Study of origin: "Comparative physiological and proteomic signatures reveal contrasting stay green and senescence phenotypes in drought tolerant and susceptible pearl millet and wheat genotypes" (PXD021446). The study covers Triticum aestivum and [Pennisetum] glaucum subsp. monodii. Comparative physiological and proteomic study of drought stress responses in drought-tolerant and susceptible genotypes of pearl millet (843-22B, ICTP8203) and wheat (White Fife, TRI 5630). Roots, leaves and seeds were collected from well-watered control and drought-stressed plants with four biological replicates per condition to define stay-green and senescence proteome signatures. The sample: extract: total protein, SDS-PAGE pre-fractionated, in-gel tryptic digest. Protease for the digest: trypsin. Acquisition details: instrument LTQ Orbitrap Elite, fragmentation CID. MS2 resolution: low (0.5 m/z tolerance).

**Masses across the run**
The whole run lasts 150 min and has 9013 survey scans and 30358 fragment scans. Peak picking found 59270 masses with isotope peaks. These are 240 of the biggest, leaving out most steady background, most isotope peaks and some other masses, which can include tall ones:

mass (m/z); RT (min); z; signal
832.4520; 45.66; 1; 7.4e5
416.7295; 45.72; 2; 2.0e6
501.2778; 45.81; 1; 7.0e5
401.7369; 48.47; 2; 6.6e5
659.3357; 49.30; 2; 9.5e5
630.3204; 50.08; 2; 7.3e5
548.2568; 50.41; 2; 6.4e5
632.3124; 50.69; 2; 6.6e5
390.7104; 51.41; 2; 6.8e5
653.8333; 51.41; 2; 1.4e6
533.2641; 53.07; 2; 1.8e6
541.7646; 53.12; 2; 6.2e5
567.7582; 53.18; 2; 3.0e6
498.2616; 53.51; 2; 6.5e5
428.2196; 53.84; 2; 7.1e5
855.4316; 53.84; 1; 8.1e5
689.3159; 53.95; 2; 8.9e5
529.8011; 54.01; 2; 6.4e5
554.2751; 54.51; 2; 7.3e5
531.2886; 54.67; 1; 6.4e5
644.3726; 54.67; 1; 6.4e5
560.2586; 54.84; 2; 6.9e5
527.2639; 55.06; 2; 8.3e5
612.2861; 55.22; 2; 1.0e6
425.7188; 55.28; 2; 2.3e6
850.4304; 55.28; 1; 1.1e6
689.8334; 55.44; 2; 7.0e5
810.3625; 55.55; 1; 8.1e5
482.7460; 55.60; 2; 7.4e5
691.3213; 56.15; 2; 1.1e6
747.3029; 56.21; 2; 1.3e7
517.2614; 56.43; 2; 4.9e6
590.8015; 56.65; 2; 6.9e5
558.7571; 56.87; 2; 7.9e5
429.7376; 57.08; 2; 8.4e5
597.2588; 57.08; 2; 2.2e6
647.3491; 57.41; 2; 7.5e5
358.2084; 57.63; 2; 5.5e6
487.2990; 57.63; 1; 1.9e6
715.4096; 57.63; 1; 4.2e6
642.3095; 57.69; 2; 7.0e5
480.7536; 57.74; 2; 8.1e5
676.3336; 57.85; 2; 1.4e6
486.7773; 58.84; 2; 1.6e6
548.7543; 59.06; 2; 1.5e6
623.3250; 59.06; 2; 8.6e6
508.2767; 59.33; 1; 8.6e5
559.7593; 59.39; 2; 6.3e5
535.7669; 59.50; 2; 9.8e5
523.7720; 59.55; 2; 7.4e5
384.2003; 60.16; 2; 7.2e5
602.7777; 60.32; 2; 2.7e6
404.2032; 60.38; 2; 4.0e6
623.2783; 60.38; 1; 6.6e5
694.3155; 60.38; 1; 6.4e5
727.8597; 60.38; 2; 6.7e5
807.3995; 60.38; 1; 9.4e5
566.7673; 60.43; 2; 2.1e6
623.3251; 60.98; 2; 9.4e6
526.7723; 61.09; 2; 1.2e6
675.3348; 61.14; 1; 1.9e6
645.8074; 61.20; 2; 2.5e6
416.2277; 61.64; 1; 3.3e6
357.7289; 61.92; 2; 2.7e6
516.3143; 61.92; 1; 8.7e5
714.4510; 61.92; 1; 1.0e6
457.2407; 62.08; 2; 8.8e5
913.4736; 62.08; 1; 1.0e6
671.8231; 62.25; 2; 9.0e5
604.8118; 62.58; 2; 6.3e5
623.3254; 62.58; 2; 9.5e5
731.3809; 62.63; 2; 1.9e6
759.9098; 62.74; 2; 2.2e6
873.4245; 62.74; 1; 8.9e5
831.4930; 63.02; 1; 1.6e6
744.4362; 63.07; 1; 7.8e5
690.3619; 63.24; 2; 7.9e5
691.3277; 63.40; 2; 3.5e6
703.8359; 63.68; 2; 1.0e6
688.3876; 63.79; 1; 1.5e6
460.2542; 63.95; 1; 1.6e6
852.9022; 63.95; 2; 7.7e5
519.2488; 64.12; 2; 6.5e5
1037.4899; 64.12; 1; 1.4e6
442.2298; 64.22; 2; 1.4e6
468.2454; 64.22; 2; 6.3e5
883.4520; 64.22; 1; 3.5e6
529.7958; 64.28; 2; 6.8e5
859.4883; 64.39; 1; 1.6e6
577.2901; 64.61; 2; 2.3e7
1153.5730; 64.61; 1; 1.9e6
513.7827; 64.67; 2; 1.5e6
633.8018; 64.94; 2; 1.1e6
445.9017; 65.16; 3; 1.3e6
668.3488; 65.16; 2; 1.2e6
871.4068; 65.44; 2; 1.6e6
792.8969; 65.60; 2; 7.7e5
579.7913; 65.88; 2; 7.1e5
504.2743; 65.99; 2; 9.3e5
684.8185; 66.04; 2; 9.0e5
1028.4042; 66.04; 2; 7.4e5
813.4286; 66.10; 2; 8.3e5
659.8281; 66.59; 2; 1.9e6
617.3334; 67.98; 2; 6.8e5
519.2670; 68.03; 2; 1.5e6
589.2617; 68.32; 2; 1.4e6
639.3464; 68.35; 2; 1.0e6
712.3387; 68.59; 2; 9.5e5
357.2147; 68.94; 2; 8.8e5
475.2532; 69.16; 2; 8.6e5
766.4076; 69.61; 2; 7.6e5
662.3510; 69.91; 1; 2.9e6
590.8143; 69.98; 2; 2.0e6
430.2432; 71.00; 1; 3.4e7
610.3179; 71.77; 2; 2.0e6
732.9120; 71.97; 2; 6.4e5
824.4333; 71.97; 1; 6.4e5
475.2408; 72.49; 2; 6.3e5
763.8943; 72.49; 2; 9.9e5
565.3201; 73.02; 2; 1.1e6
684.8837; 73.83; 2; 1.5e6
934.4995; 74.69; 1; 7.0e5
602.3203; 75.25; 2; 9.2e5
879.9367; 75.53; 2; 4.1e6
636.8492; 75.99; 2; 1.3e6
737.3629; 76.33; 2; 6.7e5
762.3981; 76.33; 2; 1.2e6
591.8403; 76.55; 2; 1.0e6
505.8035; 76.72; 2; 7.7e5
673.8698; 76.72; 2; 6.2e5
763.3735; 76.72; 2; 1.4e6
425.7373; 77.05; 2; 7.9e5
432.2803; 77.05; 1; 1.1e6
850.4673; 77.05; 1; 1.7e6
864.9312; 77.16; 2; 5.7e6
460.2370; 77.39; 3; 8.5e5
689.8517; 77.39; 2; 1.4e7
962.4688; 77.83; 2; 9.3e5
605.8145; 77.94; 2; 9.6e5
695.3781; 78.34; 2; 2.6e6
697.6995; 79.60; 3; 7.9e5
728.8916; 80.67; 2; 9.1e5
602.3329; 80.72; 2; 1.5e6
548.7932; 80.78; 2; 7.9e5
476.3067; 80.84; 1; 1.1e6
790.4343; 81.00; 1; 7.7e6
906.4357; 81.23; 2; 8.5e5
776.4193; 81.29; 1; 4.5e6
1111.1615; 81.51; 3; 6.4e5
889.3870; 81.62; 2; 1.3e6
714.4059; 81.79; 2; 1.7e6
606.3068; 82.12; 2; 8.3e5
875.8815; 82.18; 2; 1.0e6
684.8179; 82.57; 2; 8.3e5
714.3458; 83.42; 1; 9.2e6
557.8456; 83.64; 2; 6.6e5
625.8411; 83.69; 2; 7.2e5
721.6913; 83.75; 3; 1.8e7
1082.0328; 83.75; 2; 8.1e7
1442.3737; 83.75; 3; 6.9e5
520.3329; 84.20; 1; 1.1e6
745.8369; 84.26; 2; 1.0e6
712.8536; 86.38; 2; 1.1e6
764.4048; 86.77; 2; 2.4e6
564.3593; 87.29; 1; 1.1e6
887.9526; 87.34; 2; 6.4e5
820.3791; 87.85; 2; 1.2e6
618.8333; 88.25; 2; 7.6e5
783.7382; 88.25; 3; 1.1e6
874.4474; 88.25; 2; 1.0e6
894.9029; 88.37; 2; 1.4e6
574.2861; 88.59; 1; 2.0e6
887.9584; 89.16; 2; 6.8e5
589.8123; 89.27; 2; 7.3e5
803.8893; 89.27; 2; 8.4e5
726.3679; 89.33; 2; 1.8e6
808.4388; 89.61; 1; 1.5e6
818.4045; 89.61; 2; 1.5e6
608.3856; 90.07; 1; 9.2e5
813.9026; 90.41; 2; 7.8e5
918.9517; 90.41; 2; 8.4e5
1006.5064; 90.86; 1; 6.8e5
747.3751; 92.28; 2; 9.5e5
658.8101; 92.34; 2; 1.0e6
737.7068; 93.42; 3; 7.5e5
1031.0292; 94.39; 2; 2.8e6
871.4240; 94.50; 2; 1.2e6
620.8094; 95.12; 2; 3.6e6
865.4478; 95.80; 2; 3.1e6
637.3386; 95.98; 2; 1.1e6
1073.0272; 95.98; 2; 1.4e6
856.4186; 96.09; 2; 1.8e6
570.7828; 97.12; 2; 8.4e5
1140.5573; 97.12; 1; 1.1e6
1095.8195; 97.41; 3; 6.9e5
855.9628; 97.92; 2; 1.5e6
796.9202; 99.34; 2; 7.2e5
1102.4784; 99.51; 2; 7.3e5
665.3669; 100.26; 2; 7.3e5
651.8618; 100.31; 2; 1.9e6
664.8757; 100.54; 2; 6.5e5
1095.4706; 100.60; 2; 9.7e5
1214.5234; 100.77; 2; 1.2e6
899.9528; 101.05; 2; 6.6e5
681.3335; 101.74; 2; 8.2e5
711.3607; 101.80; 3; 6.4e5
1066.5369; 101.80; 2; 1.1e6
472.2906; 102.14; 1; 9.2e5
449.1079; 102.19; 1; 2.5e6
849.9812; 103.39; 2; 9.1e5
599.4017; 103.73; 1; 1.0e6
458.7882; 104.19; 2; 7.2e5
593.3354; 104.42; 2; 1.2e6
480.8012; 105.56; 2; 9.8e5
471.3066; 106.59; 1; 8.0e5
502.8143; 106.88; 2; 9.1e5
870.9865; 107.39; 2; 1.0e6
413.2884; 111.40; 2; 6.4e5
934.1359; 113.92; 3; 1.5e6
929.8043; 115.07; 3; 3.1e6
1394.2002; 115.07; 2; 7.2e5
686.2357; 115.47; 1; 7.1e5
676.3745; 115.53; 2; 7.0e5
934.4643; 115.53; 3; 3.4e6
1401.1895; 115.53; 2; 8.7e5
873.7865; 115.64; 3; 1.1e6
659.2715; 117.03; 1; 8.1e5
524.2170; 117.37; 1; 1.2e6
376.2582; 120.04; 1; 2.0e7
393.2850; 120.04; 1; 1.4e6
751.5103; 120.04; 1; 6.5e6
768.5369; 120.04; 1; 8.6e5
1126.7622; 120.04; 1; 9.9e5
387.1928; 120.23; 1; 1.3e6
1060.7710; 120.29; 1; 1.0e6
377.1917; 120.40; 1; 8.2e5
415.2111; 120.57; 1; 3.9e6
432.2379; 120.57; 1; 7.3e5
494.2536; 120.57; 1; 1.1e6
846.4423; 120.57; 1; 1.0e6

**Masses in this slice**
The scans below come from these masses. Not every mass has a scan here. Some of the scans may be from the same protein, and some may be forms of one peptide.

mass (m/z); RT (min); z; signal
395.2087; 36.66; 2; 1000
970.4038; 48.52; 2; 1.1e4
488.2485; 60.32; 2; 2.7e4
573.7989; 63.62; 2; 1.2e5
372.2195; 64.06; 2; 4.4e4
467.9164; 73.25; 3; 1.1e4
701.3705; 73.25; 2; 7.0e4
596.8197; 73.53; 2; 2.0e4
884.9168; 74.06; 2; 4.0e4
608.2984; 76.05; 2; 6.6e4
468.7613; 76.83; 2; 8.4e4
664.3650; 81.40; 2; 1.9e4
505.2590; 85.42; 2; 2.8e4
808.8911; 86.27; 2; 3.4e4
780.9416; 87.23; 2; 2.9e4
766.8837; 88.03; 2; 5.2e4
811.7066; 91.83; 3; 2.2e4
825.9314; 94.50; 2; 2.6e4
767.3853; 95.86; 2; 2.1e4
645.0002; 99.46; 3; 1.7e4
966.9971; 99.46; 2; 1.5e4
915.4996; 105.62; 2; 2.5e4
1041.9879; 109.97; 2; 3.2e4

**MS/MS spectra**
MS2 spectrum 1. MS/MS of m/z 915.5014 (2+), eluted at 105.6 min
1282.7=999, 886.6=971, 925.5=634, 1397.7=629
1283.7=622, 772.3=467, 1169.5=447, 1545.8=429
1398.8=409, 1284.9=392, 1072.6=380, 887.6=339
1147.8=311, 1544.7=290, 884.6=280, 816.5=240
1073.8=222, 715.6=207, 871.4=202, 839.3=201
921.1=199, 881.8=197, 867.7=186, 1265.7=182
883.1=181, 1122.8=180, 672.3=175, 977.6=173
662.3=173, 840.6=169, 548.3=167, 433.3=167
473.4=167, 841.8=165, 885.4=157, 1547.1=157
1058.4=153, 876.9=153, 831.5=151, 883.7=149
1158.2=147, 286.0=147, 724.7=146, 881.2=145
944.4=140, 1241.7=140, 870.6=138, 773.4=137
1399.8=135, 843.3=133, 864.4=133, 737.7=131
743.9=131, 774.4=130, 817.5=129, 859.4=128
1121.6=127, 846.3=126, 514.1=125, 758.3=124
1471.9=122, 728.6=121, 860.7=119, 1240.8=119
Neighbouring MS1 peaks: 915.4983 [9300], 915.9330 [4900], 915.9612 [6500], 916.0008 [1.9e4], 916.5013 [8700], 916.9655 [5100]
Fragment matches: 772.3 is y8 | 886.6 is y9 +N | 1072.6 is y10 +W | 1282.7 is y12 +PL | 1397.7 is y13 +D | 1544.7 is y14 +F | 286.0 is b2 +[+43.0058]-NK | 548.3 is b4 +FD | 758.3 is b6 +PL | 944.4 is b7 +W | 1058.4 is b8 +N | 1265.7 is y12-NH3 | 773.4 is y8 isotope | 887.6 is y9 isotope | 1283.7 is y12 isotope | 1398.8 is y13 isotope
Candidate: [+43.0058]-NKFDPLWNSLVLGGVK - very weak; or NK[+43.0058]FDPLWNSLVLGGVK - very weak
Too few site-determining ions to place the modification firmly.
Protein: Proteasome subunit beta (A0A3B6IN84, Triticum aestivum), if the peptide is right

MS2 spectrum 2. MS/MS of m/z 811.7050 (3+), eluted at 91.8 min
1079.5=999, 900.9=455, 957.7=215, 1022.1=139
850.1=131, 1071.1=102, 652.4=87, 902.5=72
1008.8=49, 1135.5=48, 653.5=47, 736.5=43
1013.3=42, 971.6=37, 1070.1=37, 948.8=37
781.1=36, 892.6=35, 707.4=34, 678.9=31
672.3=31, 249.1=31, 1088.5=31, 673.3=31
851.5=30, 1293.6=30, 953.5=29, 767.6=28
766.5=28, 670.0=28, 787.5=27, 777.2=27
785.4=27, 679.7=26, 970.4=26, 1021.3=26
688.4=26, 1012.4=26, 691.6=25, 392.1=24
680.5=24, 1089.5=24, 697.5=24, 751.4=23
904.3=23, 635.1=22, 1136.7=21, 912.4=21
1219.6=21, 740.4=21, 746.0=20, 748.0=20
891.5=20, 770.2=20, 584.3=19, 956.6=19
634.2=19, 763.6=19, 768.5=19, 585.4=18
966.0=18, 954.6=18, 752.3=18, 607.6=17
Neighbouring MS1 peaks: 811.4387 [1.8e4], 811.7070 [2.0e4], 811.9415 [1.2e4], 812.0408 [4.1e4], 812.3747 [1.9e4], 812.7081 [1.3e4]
Fragment matches: 672.3 is y7 | 787.5 is y8 +D | 902.5 is y9 +D | 1088.5 is y10 +W | 1219.6 is y11 +M | 678.9 is y12²⁺ +H | 736.5 is y13²⁺ +D | 850.1 is y15²⁺ +LN | 1079.5 is y19²⁺ | 392.1 is b3 +YLD | 766.5 is b12²⁺ | 1089.5 is y10 isotope
Candidate: YLDELTLNDHMWDDGNSLGPK - very strong
Protein: Proteasome subunit beta (A0A3B6IN84, Triticum aestivum)

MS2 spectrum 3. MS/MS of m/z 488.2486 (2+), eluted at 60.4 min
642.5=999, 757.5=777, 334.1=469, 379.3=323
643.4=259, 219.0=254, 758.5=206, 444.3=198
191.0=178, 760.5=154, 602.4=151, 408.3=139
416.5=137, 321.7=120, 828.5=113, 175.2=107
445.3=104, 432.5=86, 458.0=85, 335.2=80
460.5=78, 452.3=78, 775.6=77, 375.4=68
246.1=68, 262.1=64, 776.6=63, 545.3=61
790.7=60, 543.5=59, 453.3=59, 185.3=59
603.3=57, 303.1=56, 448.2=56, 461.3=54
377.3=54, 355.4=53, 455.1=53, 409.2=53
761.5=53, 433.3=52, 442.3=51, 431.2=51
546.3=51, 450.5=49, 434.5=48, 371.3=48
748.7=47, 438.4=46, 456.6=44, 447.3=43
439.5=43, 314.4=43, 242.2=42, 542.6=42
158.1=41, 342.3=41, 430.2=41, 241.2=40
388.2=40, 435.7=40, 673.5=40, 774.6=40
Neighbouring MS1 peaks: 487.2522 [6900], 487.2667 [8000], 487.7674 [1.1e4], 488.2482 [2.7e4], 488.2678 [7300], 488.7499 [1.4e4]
Fragment matches: 175.2 is y1 +R | 303.1 is y2 +Q | 416.5 is y3 +L | 545.3 is y4 +E | 642.5 is y5 +P | 321.7 is y5²⁺ | 757.5 is y6 +D | 379.3 is y6²⁺ | 828.5 is y7 +A | 219.0 is b2 +FA | 334.1 is b3 +D | 431.2 is b4 +P | 191.0 is a2 | 643.4 is y5 isotope | 758.5 is y6 isotope
Candidate: FADPELQR - very strong
Protein: Heat shock 70 kDa protein 14 (CFC21_010900, A0A9R1IVG4, Triticum aestivum)

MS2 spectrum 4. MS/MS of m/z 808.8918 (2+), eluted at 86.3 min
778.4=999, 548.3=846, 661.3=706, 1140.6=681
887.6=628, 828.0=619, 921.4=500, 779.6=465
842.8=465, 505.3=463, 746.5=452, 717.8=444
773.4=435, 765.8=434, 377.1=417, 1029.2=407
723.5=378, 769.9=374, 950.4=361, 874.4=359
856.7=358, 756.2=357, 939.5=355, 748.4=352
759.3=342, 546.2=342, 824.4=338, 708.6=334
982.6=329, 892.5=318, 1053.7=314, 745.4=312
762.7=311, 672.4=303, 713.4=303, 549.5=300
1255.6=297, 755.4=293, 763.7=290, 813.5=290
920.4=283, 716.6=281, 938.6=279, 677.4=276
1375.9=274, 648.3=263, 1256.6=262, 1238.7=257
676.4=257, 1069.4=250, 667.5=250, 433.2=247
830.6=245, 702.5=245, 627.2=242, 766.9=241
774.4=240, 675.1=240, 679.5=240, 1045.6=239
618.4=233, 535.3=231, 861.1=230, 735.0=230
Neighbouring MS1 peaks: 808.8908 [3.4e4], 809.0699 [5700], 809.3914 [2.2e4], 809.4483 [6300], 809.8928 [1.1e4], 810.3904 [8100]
Fragment matches: 377.1 is y3 +AMR | 548.3 is y4 +K[+43.0058] | 661.3 is y5 +I | 824.4 is y6 +Y | 938.6 is y7 +N | 1053.7 is y8 +D | 1140.6 is y9 +S | 1255.6 is y10 +D | 1069.4 is b9 | 546.2 is b5-H2O | 549.5 is y4 isotope | 1256.6 is y10 isotope
Candidate: FTLDSDNYIK[+43.0058]AMR - strong
Protein: Acireductone dioxygenase (A0A3B6IX92, Triticum aestivum)

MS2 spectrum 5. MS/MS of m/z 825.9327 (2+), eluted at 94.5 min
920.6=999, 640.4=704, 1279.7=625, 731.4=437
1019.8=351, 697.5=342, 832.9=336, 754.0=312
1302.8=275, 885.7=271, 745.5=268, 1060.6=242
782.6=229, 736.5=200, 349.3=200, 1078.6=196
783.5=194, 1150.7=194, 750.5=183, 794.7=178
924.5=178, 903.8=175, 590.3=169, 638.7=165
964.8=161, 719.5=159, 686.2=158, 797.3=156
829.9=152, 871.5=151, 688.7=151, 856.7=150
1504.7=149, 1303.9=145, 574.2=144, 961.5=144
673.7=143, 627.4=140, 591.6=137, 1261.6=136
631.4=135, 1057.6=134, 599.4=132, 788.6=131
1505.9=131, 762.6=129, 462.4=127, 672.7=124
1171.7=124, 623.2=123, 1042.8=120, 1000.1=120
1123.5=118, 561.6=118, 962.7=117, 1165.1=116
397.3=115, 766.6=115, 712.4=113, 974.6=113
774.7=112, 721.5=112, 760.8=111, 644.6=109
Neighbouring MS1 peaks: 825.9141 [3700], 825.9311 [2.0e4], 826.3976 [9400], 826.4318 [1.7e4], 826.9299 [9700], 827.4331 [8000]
Fragment matches: 349.3 is y3 +AMK | 462.4 is y4 +I | 561.6 is y5 +V | 762.6 is y7 +NS | 920.6 is y9 +TG | 1019.8 is y10 +V | 1279.7 is y12 +PY | 640.4 is y12²⁺ | 697.5 is y13²⁺ +N | 754.0 is y14²⁺ +L | 731.4 is b6 | 1302.8 is b12 | 1504.7 is b14 +AM | 871.5 is b8-H2O | 1171.7 is b11-H2O | 631.4 is y6-NH3 or y12-H2O²⁺ | 1303.9 is b12 isotope | 1505.9 is b14 isotope
Candidate: [+43.0058]-TLNPYVTGNSVIAMK - strong
Protein: Proteasome subunit beta (A0A3B6IN84, Triticum aestivum)

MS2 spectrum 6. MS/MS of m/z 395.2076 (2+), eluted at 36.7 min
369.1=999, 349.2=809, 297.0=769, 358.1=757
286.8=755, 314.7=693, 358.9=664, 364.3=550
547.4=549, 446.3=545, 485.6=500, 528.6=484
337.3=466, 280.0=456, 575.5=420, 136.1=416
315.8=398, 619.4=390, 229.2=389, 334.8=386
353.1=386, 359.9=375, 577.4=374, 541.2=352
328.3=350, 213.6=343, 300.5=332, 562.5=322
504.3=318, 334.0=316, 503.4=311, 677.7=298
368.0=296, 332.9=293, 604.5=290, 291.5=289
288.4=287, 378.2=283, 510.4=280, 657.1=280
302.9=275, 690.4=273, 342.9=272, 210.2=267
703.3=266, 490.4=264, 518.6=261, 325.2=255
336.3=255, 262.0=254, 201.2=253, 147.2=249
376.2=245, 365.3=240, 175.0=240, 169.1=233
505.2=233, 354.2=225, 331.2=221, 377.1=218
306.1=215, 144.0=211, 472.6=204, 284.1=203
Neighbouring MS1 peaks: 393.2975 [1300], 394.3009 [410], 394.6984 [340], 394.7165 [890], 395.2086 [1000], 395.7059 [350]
Fragment matches: -
Candidate: not identified

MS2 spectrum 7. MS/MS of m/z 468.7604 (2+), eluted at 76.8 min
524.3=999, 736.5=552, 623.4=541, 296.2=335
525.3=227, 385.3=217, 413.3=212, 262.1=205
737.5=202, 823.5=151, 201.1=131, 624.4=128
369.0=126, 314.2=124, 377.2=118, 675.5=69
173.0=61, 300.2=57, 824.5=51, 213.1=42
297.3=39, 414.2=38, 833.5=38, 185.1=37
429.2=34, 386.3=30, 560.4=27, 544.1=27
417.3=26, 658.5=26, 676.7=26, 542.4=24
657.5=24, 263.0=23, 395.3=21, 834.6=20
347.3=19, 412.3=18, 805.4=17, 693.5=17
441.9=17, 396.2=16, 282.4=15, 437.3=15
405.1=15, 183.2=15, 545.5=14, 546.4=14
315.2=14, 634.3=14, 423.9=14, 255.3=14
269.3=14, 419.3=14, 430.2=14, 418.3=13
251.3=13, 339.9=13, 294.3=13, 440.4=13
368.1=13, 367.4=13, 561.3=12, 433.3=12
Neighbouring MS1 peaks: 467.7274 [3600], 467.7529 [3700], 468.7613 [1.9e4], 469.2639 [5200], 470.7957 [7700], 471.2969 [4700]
Fragment matches: 262.1 is y2 +SR | 377.2 is y3 +D | 524.3 is y4 +F | 623.4 is y5 +V | 736.5 is y6 +L | 369.0 is y6²⁺ | 823.5 is y7 +S | 201.1 is b2 +IS | 314.2 is b3 +L | 413.3 is b4 +V | 560.4 is b5 +F | 675.5 is b6 +D | 296.2 is b3-H2O | 395.3 is b4-H2O | 542.4 is b5-H2O | 657.5 is b6-H2O | 173.0 is a2 | 385.3 is a4 | 414.2 is b4 isotope | 525.3 is y4 isotope | 561.3 is b5 isotope | 624.4 is y5 isotope | 676.7 is b6 isotope | 737.5 is y6 isotope | 824.5 is y7 isotope
Candidate: ISLVFDSR - very strong
Protein: Peptidase A1 domain-containing protein (CFC21_106837, A0A9R1MFI0, Triticum aestivum)

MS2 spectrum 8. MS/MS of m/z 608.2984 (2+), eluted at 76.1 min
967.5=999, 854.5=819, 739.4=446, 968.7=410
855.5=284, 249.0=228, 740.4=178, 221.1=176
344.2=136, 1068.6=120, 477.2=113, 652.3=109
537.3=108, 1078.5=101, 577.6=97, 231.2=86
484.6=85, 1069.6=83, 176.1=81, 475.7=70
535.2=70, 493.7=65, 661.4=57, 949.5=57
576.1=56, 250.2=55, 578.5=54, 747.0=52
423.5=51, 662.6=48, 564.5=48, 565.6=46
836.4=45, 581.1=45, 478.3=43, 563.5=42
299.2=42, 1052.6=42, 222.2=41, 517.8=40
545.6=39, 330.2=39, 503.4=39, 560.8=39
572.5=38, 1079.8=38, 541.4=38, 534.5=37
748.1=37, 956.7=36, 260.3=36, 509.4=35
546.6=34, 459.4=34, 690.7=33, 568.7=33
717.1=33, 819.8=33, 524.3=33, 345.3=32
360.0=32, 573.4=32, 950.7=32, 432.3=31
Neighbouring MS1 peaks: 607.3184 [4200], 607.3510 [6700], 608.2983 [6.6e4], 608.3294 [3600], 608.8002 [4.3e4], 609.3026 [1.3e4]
Compared with scan 4, the neutral mass is about 401.19 Da lighter. Shifted by that mass: scan 4's y5 to 260.3 (y2 here), y6 to 423.5 (y3 here), y7 to 537.3 (y4 here), y8 to 652.3 (y5 here), y9 to 739.4 (y6 here).
Fragment matches: 260.3 is y2 +IK | 423.5 is y3 +Y | 537.3 is y4 +N | 652.3 is y5 +D | 739.4 is y6 +S | 854.5 is y7 +D | 967.5 is y8 +L | 484.6 is y8²⁺ | 1068.6 is y9 +T | 249.0 is b2 +FT | 477.2 is b4 +LD | 836.4 is y7-H2O | 949.5 is y8-H2O | 231.2 is b2-H2O | 344.2 is b3-H2O | 459.4 is b4-H2O | 661.4 is b6-H2O | 221.1 is a2 | 478.3 is b4 isotope | 740.4 is y6 isotope | 855.5 is y7 isotope | 950.7 is y8-H2O isotope | 968.7 is y8 isotope | 1069.6 is y9 isotope
Candidate: FTLDSDNYIK - very strong
Protein: Acireductone dioxygenase (A0A3B6IX92, Triticum aestivum)

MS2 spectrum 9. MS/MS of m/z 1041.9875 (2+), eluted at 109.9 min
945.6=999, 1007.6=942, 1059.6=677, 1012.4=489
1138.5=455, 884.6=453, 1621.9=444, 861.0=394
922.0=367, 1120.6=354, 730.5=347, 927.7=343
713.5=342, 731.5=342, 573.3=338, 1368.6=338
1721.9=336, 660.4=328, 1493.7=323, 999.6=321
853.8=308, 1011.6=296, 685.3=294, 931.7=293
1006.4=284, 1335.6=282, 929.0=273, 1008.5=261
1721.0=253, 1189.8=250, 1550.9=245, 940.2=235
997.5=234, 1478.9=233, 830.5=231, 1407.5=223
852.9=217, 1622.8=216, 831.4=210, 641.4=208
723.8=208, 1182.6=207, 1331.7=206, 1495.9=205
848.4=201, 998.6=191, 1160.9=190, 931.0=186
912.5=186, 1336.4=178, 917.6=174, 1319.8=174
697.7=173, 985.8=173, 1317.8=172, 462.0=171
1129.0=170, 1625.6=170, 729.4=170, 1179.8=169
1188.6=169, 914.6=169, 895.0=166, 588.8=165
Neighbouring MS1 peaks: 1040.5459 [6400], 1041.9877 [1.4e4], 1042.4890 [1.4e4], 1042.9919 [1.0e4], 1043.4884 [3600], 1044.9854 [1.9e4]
Fragment matches: 848.4 is y8 | 945.6 is y9 +P | 1059.6 is y10 +N | 1188.6 is y11 +E | 1335.6 is y12 +F | 1138.5 is b10 | 1493.7 is b13 +PSK[+43.0058] | 1550.9 is b14 +G | 1621.9 is b15 +A | 1721.0 is b16 +V | 861.0 is b16²⁺ | 940.2 is b18²⁺ +GT | 830.5 is y8-H2O | 660.4 is b6-NH3 | 1006.4 is b9-H2O | 1120.6 is b10-H2O | 1336.4 is y12 isotope | 1622.8 is b15 isotope | 1721.9 is b16 isotope
Candidate: TNWGFAAFENPSK[+43.0058]GAVGTW - strong
Protein: Proteasome subunit beta (A0A3B6IN84, Triticum aestivum)

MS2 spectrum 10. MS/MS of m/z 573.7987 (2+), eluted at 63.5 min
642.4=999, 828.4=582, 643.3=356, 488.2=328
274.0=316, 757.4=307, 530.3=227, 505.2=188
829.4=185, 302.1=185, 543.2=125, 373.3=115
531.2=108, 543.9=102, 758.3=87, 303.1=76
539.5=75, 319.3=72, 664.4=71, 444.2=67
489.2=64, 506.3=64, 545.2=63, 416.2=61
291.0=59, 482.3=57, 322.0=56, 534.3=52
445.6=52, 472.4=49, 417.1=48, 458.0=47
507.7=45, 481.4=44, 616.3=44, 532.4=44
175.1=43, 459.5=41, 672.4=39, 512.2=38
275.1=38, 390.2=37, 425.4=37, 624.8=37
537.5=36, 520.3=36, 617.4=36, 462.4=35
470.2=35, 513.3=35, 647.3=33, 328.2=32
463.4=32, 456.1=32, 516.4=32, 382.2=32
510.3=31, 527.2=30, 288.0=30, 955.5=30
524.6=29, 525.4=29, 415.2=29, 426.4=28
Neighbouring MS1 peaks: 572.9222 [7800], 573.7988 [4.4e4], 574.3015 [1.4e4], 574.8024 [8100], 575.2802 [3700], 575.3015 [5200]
Compared with scan 3, the neutral mass is about 171.10 Da heavier. Recurring here: that scan's y1, y3, y5, y6 and y7. Moved by the same mass: scan 3's b2 to 390.2 (b3 here), b3 to 505.2 (b4 here).
Fragment matches: 175.1 is y1 +R | 416.2 is y3 +LQ | 642.4 is y5 +PE | 757.4 is y6 +D | 828.4 is y7 +A | 319.3 is b2 +K[+43.0058]F | 390.2 is b3 +A | 505.2 is b4 +D | 527.2 is y4-H2O | 302.1 is b2-NH3 | 373.3 is b3-NH3 | 955.5 is b8-NH3 | 488.2 is y8²⁺ or b4-NH3 | 506.3 is b4 isotope | 643.3 is y5 isotope | 758.3 is y6 isotope | 829.4 is y7 isotope
Candidate: K[+43.0058]FADPELQR - moderate; or [+43.0058]-KFADPELQR - very weak
Too few site-determining ions to place the modification firmly.
Protein: Heat shock 70 kDa protein 14 (CFC21_010900, A0A9R1IVG4, Triticum aestivum)

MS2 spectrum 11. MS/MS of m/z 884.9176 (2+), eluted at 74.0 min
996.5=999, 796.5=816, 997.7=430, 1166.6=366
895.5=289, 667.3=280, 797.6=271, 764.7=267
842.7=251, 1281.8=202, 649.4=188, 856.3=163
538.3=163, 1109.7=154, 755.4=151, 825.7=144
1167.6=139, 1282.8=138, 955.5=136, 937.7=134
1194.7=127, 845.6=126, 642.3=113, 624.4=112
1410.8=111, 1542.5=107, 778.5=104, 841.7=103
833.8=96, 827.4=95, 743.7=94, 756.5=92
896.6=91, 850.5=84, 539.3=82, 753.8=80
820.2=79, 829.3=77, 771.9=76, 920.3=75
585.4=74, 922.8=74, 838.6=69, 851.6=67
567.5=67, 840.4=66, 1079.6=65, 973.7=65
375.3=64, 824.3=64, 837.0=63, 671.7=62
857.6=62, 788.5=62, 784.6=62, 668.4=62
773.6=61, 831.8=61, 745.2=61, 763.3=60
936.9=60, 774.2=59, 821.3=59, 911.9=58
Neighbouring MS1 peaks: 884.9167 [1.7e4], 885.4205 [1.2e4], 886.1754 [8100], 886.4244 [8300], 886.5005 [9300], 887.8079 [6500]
Fragment matches: 375.3 is y3 +EAR | 538.3 is y4 +Y | 667.3 is y5 +E | 796.5 is y6 +E | 895.5 is y7 +V | 996.5 is y8 +T | 1109.7 is y9 +L | 1166.6 is y10 +G | 1281.8 is y11 +D | 1410.8 is y12 +E | 773.6 is b8 | 973.7 is b10 +TV | 649.4 is y5-H2O | 585.4 is b6-H2O | 642.3 is b7-H2O | 755.4 is b8-H2O | 955.5 is b10-H2O | 668.4 is y5 isotope | 756.5 is b8-H2O isotope | 797.6 is y6 isotope | 896.6 is y7 isotope | 997.7 is y8 isotope | 1167.6 is y10 isotope | 1282.8 is y11 isotope
Candidate: LSGTEDGLTVEEYEAR - very strong
Protein: Uncharacterized protein (CFC21_097074, A0A9R1LTH4, Triticum aestivum)

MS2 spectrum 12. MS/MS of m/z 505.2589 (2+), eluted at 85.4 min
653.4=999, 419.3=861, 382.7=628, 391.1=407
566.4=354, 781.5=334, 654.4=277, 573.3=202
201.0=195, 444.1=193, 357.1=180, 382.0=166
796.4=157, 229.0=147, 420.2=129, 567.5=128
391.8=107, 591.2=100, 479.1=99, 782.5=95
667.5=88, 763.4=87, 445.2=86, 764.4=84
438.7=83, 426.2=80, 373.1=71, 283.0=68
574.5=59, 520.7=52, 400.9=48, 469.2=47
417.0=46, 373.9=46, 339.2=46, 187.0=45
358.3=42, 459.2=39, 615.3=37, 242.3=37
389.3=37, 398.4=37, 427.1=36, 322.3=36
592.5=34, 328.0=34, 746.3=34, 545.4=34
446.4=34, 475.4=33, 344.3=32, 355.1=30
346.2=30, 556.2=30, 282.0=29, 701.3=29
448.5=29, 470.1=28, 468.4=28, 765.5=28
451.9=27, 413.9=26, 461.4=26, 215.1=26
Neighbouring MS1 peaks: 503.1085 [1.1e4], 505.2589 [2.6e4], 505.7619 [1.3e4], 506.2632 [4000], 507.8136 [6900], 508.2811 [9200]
Fragment matches: 322.3 is y2 +FR | 419.3 is y3 +P | 566.4 is y4 +F | 653.4 is y5 +S | 781.5 is y6 +Q | 391.1 is y6²⁺ | 229.0 is b2 +DL | 357.1 is b3 +Q | 444.1 is b4 +S | 591.2 is b5 +F | 763.4 is y6-H2O | 339.2 is b3-H2O | 426.2 is b4-H2O | 573.3 is b5-H2O | 201.0 is a2 | 420.2 is y3 isotope | 567.5 is y4 isotope | 574.5 is b5-H2O isotope | 654.4 is y5 isotope | 782.5 is y6 isotope
Candidate: DLQSFPFR - very strong
Protein: Heat shock 70 kDa protein 14 (CFC21_010900, A0A9R1IVG4, Triticum aestivum)

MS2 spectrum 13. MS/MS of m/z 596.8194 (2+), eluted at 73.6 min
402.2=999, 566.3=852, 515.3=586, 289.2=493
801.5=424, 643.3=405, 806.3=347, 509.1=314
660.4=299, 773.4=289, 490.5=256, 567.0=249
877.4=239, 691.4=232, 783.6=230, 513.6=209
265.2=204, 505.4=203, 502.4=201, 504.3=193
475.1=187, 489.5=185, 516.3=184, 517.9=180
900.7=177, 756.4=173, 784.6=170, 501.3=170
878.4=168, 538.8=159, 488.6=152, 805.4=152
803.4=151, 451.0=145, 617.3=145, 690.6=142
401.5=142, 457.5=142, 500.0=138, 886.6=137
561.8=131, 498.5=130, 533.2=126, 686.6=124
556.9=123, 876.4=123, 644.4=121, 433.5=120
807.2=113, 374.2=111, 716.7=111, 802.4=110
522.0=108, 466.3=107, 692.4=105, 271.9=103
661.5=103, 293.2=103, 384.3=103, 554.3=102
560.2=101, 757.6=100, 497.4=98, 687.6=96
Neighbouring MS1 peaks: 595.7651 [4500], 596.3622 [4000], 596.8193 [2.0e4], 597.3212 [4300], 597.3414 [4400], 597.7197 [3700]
Fragment matches: 289.2 is y2 +NR | 402.2 is y3 +I | 515.3 is y4 +I | 686.6 is y5 +K[+43.0058] | 801.5 is y6 +D | 401.5 is y6²⁺ | 900.7 is y7 +V | 293.2 is b2 +EY | 384.3 is y3-H2O | 374.2 is b3-H2O | 660.4 is b5-H2O | 773.4 is b6-H2O | 886.6 is b7-H2O | 265.2 is a2 | 516.3 is y4 isotope | 661.5 is b5-H2O isotope | 802.4 is y6 isotope
Candidate: EYVDK[+43.0058]IINR - strong
Protein: Acireductone dioxygenase (A0A3B6IX92, Triticum aestivum)

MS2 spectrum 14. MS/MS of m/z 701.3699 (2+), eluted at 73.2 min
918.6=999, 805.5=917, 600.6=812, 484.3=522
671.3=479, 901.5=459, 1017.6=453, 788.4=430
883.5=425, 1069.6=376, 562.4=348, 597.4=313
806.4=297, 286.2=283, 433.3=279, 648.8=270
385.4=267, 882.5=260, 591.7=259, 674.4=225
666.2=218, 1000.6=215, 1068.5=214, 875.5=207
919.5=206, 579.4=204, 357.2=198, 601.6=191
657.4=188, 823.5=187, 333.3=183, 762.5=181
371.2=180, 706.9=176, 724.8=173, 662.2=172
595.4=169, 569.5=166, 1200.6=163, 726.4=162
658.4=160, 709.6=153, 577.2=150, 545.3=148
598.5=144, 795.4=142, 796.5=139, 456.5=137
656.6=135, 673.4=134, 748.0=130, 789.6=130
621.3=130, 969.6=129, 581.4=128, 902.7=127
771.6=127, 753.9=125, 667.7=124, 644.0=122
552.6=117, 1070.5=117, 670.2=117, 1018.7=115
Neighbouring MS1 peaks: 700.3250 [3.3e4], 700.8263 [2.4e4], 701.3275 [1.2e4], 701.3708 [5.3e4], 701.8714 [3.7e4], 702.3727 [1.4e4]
Fragment matches: 433.3 is y3 +SK[+43.0058]R | 562.4 is y4 +E | 805.5 is y6 +NE | 918.6 is y7 +L | 1017.6 is y8 +V | 286.2 is b3 +GID | 385.4 is b4 +V | 484.3 is b5 +V | 597.4 is b6 +L | 969.6 is b9 +NEE | 545.3 is y4-NH3 | 674.4 is y5-NH3 | 788.4 is y6-NH3 | 901.5 is y7-NH3 | 1000.6 is y8-NH3 | 579.4 is b6-H2O | 823.5 is b8-NH3 | 357.2 is a4 | 569.5 is a6 | 598.5 is b6 isotope | 789.6 is y6-NH3 isotope | 806.4 is y6 isotope | 919.5 is y7 isotope | 1018.7 is y8 isotope
Candidate: GIDVVLNEESK[+43.0058]R - strong
Protein: Heat shock 70 kDa protein 14 (CFC21_010900, A0A9R1IVG4, Triticum aestivum)

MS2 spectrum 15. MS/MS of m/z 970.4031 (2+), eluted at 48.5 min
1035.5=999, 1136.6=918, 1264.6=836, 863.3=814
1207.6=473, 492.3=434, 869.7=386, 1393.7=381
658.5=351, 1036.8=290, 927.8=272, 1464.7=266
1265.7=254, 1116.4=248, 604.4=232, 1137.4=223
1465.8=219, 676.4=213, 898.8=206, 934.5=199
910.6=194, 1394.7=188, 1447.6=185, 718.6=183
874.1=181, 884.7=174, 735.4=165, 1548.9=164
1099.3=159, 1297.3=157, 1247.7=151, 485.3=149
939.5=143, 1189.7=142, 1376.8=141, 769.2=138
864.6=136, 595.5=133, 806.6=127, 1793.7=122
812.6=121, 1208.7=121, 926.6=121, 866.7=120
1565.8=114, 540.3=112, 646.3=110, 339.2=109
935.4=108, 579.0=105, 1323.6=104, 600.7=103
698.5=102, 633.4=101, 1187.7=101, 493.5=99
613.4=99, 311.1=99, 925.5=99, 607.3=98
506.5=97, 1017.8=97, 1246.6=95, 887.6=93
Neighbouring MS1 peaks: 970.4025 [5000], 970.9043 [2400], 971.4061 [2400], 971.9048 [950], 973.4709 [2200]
Fragment matches: 492.3 is y4 | 607.3 is y5 +D | 735.4 is y6 +Q | 806.6 is y7 +A | 863.3 is y8 +G | 1035.5 is y10 +GD | 1136.6 is y11 +T | 1207.6 is y12 +A | 604.4 is y12²⁺ | 1264.6 is y13 +G | 1393.7 is y14 +E | 1464.7 is y15 +A | 1565.8 is y16 +T | 676.4 is b7 | 1793.7 is b19 | 595.5 is y12-H2O²⁺ | 1246.6 is y13-H2O | 934.5 is a11 | 493.5 is y4 isotope | 1208.7 is y12 isotope | 1265.7 is y13 isotope | 1394.7 is y14 isotope | 1465.8 is y15 isotope
Candidate: GTTDTAEGATGDGAQDSEEK - very strong
Protein: Heat shock 70 kDa protein 14 (CFC21_010900, A0A9R1IVG4, Triticum aestivum)

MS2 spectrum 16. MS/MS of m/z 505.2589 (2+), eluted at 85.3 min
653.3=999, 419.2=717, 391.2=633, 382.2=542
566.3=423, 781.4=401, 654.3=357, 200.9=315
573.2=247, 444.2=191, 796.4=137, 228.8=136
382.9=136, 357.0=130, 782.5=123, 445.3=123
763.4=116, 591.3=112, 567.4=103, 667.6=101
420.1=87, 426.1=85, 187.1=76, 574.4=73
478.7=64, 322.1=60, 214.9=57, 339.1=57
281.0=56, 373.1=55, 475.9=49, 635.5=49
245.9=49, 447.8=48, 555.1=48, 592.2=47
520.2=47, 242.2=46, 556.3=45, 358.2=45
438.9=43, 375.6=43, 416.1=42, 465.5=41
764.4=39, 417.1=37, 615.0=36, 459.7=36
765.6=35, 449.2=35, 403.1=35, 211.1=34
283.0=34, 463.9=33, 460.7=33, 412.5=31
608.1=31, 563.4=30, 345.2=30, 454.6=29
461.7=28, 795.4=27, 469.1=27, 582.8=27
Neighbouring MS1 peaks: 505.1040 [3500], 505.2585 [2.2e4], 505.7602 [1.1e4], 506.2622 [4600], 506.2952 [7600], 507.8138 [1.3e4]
Same precursor as scan 12 and at about the same time. Shared peaks include that scan's b4, b5, y2, y3, y4, y5, y6 and y6²⁺.
Fragment matches: 322.1 is y2 +FR | 419.2 is y3 +P | 566.3 is y4 +F | 653.3 is y5 +S | 781.4 is y6 +Q | 391.2 is y6²⁺ | 357.0 is b3 +DLQ | 444.2 is b4 +S | 591.3 is b5 +F | 763.4 is y6-H2O | 211.1 is b2-H2O | 339.1 is b3-H2O | 426.1 is b4-H2O | 573.2 is b5-H2O | 358.2 is b3 isotope | 420.1 is y3 isotope | 567.4 is y4 isotope | 592.2 is b5 isotope | 654.3 is y5 isotope | 782.5 is y6 isotope
Candidate: DLQSFPFR - very strong
Protein: Heat shock 70 kDa protein 14 (CFC21_010900, A0A9R1IVG4, Triticum aestivum)

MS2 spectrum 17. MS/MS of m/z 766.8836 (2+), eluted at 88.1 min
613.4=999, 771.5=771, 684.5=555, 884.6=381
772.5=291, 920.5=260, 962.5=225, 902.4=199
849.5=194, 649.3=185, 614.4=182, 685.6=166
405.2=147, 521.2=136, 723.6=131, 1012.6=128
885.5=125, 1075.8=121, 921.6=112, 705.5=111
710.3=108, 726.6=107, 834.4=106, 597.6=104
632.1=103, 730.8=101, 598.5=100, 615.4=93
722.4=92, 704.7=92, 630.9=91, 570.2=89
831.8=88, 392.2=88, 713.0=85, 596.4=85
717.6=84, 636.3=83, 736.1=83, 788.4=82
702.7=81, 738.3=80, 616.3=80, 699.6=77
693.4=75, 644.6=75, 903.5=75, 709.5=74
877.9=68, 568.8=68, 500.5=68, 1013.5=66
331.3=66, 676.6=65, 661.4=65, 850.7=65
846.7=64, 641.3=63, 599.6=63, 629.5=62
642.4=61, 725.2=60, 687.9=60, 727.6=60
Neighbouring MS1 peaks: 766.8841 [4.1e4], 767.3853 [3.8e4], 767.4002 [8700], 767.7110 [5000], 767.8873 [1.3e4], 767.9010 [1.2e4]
Fragment matches: 613.4 is y5 | 684.5 is y6 +A | 771.5 is y7 +S | 884.6 is y8 +I | 1012.6 is y9 +Q | 709.5 is y12²⁺ +EFE | 392.2 is b3 +DEF | 521.2 is b4 +E | 649.3 is b5 +Q | 849.5 is b7 +IS | 920.5 is b8 +A | 902.4 is b8-H2O | 614.4 is y5 isotope | 685.6 is y6 isotope | 772.5 is y7 isotope | 885.5 is y8 isotope | 921.6 is b8 isotope | 1013.5 is y9 isotope
Candidate: DEFEQISAPVLER - very strong
Protein: Heat shock 70 kDa protein 14 (CFC21_010900, A0A9R1IVG4, Triticum aestivum)

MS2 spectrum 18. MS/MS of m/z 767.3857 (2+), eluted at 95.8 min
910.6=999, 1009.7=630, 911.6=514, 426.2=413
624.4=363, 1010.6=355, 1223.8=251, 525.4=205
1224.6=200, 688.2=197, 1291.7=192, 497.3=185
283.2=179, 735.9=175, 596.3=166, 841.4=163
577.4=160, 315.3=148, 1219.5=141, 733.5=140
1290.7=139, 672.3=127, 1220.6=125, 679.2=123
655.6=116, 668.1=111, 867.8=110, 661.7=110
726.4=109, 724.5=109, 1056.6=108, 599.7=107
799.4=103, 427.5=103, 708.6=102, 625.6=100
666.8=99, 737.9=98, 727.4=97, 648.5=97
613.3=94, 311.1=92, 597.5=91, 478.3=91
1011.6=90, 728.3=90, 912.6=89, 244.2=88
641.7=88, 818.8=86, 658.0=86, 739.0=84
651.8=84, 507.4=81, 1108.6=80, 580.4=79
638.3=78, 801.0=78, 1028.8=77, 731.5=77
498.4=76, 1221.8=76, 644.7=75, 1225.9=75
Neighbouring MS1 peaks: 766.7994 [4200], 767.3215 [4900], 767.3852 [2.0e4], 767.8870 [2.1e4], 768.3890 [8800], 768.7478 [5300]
Fragment matches: 244.2 is y2 +PK | 315.3 is y3 +A | 478.3 is y4 +Y | 577.4 is y5 +V | 648.5 is y6 +A | 910.6 is y8 +FD | 1009.7 is y9 +V | 1108.6 is y10 +V | 1223.8 is y11 +D | 426.2 is b3 +FYD | 525.4 is b4 +V | 624.4 is b5 +V | 1056.6 is b9 | 1219.5 is b10 +Y | 1290.7 is b11 +A | 283.2 is a2 | 497.3 is a4 | 596.3 is a5 | 911.6 is y8 isotope | 1010.6 is y9 isotope | 1220.6 is b10 isotope
Candidate: FYDVVFDAVYAPK - very strong
Protein: shikimate dehydrogenase (NADP(+)) (LOC123069867, A0A9R1FJJ3, Triticum aestivum)

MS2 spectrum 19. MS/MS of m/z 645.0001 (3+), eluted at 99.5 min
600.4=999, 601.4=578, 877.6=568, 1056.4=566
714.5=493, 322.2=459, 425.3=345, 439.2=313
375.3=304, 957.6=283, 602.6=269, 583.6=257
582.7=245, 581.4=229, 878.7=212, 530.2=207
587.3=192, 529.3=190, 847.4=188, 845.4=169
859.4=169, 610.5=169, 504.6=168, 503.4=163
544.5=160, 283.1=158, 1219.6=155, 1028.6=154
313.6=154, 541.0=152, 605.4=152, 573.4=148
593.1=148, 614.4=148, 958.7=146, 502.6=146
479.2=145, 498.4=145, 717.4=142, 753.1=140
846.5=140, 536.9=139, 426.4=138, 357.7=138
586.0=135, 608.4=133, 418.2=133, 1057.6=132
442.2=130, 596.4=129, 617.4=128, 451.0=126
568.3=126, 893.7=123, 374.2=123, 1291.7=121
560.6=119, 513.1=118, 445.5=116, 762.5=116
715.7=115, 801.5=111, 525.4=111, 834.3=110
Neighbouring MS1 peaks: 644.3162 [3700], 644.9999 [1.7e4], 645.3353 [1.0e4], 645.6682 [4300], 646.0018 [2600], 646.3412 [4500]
Against scan 18, the neutral mass is about 399.22 Da heavier. Recurring here: that scan's b4, b9 and b10. Moved by the same mass: scan 18's y3 to 714.5 (y6 here), y4 to 877.6 (y7 here).
Fragment matches: 375.3 is y3 +VTR | 322.2 is y5²⁺ +PK[+43.0058] | 714.5 is y6 +A | 357.7 is y6²⁺ | 877.6 is y7 +Y | 439.2 is y7²⁺ | 893.7 is y15²⁺ | 525.4 is b4 | 957.6 is b8 | 1056.4 is b9 +V | 1219.6 is b10 +Y | 610.5 is b10²⁺ | 596.4 is a5 or y15³⁺ | 715.7 is y6 isotope | 878.7 is y7 isotope | 958.7 is b8 isotope
Candidate: FYDVVFDAVYAPK[+43.0058]VTR - strong
Protein: shikimate dehydrogenase (NADP(+)) (LOC123069867, A0A9R1FJJ3, Triticum aestivum)

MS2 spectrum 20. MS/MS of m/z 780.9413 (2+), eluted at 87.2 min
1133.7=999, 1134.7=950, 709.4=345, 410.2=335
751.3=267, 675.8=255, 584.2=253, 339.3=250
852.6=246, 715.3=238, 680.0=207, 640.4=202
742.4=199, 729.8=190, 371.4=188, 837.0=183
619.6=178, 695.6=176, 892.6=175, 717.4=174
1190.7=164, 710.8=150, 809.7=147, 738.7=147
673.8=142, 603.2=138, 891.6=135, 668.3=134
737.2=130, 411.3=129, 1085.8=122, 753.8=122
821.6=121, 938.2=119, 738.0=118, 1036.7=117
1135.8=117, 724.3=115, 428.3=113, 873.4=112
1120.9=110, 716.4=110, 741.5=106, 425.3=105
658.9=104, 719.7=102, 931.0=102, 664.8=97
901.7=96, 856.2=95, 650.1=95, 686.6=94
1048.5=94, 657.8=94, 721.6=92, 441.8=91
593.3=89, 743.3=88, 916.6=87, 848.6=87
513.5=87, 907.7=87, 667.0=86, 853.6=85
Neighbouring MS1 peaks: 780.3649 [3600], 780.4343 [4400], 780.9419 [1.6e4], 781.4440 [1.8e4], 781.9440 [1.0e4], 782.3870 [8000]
Fragment matches: 371.4 is y3 +PVR | 709.4 is y7 | 1036.7 is y10 +VEV | 1133.7 is y11 +P | 428.3 is b5 | 852.6 is b9 | 1048.5 is b11 +PV | 1190.7 is b13 +AA | 425.3 is y4-NH3 | 339.3 is b4-H2O | 410.2 is b5-H2O | 411.3 is b5-H2O isotope | 853.6 is b9 isotope
Candidate: [+42.0106]-AAATAPVEVPVAAPVR - very strong
Protein: RRM domain-containing protein (CFC21_095260, A0A9R1LPY4, Triticum aestivum)

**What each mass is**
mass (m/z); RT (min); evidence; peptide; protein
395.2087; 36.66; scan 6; not assigned; -
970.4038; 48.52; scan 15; GTTDTAEGATGDGAQDSEEK; Heat shock 70 kDa protein 14 (A0A9R1IVG4)
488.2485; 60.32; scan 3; FADPELQR; Heat shock 70 kDa protein 14 (A0A9R1IVG4)
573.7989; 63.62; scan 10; K[+43.0058]FADPELQR (site uncertain); Heat shock 70 kDa protein 14 (A0A9R1IVG4)
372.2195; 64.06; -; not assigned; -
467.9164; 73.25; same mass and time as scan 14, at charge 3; GIDVVLNEESK[+43.0058]R; Heat shock 70 kDa protein 14 (A0A9R1IVG4)
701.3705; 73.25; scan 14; GIDVVLNEESK[+43.0058]R; Heat shock 70 kDa protein 14 (A0A9R1IVG4)
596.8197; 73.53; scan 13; EYVDK[+43.0058]IINR; Acireductone dioxygenase (A0A3B6IX92)
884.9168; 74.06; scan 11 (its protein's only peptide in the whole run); LSGTEDGLTVEEYEAR; Uncharacterized protein (A0A9R1LTH4) (rests on one peptide)
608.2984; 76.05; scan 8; FTLDSDNYIK; Acireductone dioxygenase (A0A3B6IX92)
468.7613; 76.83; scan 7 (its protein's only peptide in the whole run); ISLVFDSR; Peptidase A1 domain-containing protein (A0A9R1MFI0) (rests on one peptide)
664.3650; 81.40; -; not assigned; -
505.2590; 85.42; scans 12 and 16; DLQSFPFR; Heat shock 70 kDa protein 14 (A0A9R1IVG4)
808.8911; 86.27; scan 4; FTLDSDNYIK[+43.0058]AMR; Acireductone dioxygenase (A0A3B6IX92)
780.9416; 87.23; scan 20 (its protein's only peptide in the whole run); [+42.0106]-AAATAPVEVPVAAPVR; RRM domain-containing protein (A0A9R1LPY4) (rests on one peptide)
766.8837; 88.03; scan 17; DEFEQISAPVLER; Heat shock 70 kDa protein 14 (A0A9R1IVG4)
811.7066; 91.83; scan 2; YLDELTLNDHMWDDGNSLGPK; Proteasome subunit beta (A0A3B6IN84)
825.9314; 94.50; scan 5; [+43.0058]-TLNPYVTGNSVIAMK; Proteasome subunit beta (A0A3B6IN84)
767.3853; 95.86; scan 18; FYDVVFDAVYAPK; shikimate dehydrogenase (NADP(+)) (A0A9R1FJJ3)
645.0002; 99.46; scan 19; FYDVVFDAVYAPK[+43.0058]VTR; shikimate dehydrogenase (NADP(+)) (A0A9R1FJJ3)
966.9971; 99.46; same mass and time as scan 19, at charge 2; FYDVVFDAVYAPK[+43.0058]VTR; shikimate dehydrogenase (NADP(+)) (A0A9R1FJJ3)
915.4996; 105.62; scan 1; [+43.0058]-NKFDPLWNSLVLGGVK (only a guess); Proteasome subunit beta (A0A3B6IN84), if the peptide is right
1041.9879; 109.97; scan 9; TNWGFAAFENPSK[+43.0058]GAVGTW; Proteasome subunit beta (A0A3B6IN84)

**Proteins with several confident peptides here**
- Scans 2, 5 and 9: 3 peptides of Proteasome subunit beta (A0A3B6IN84, Triticum aestivum). These scans cover residues 90-104, 155-175 and 298-316 of its 316 residues. Scan 1 may belong here too.
- Scans 3, 10, 12, 14, 15, 16 and 17: 6 peptides of Heat shock 70 kDa protein 14 (CFC21_010900, A0A9R1IVG4, Triticum aestivum). These scans cover residues 22-33, 74-90, 301-313 and 530-549 of its 835 residues.
- Scans 4, 8 and 13: 3 peptides of Acireductone dioxygenase (A0A3B6IX92, Triticum aestivum). These scans cover residues 207-219 and 242-250 of its 259 residues.
- Scans 18 and 19: 2 peptides of shikimate dehydrogenase (NADP(+)) (LOC123069867, A0A9R1FJJ3, Triticum aestivum). These scans cover residues 445-460 of its 509 residues.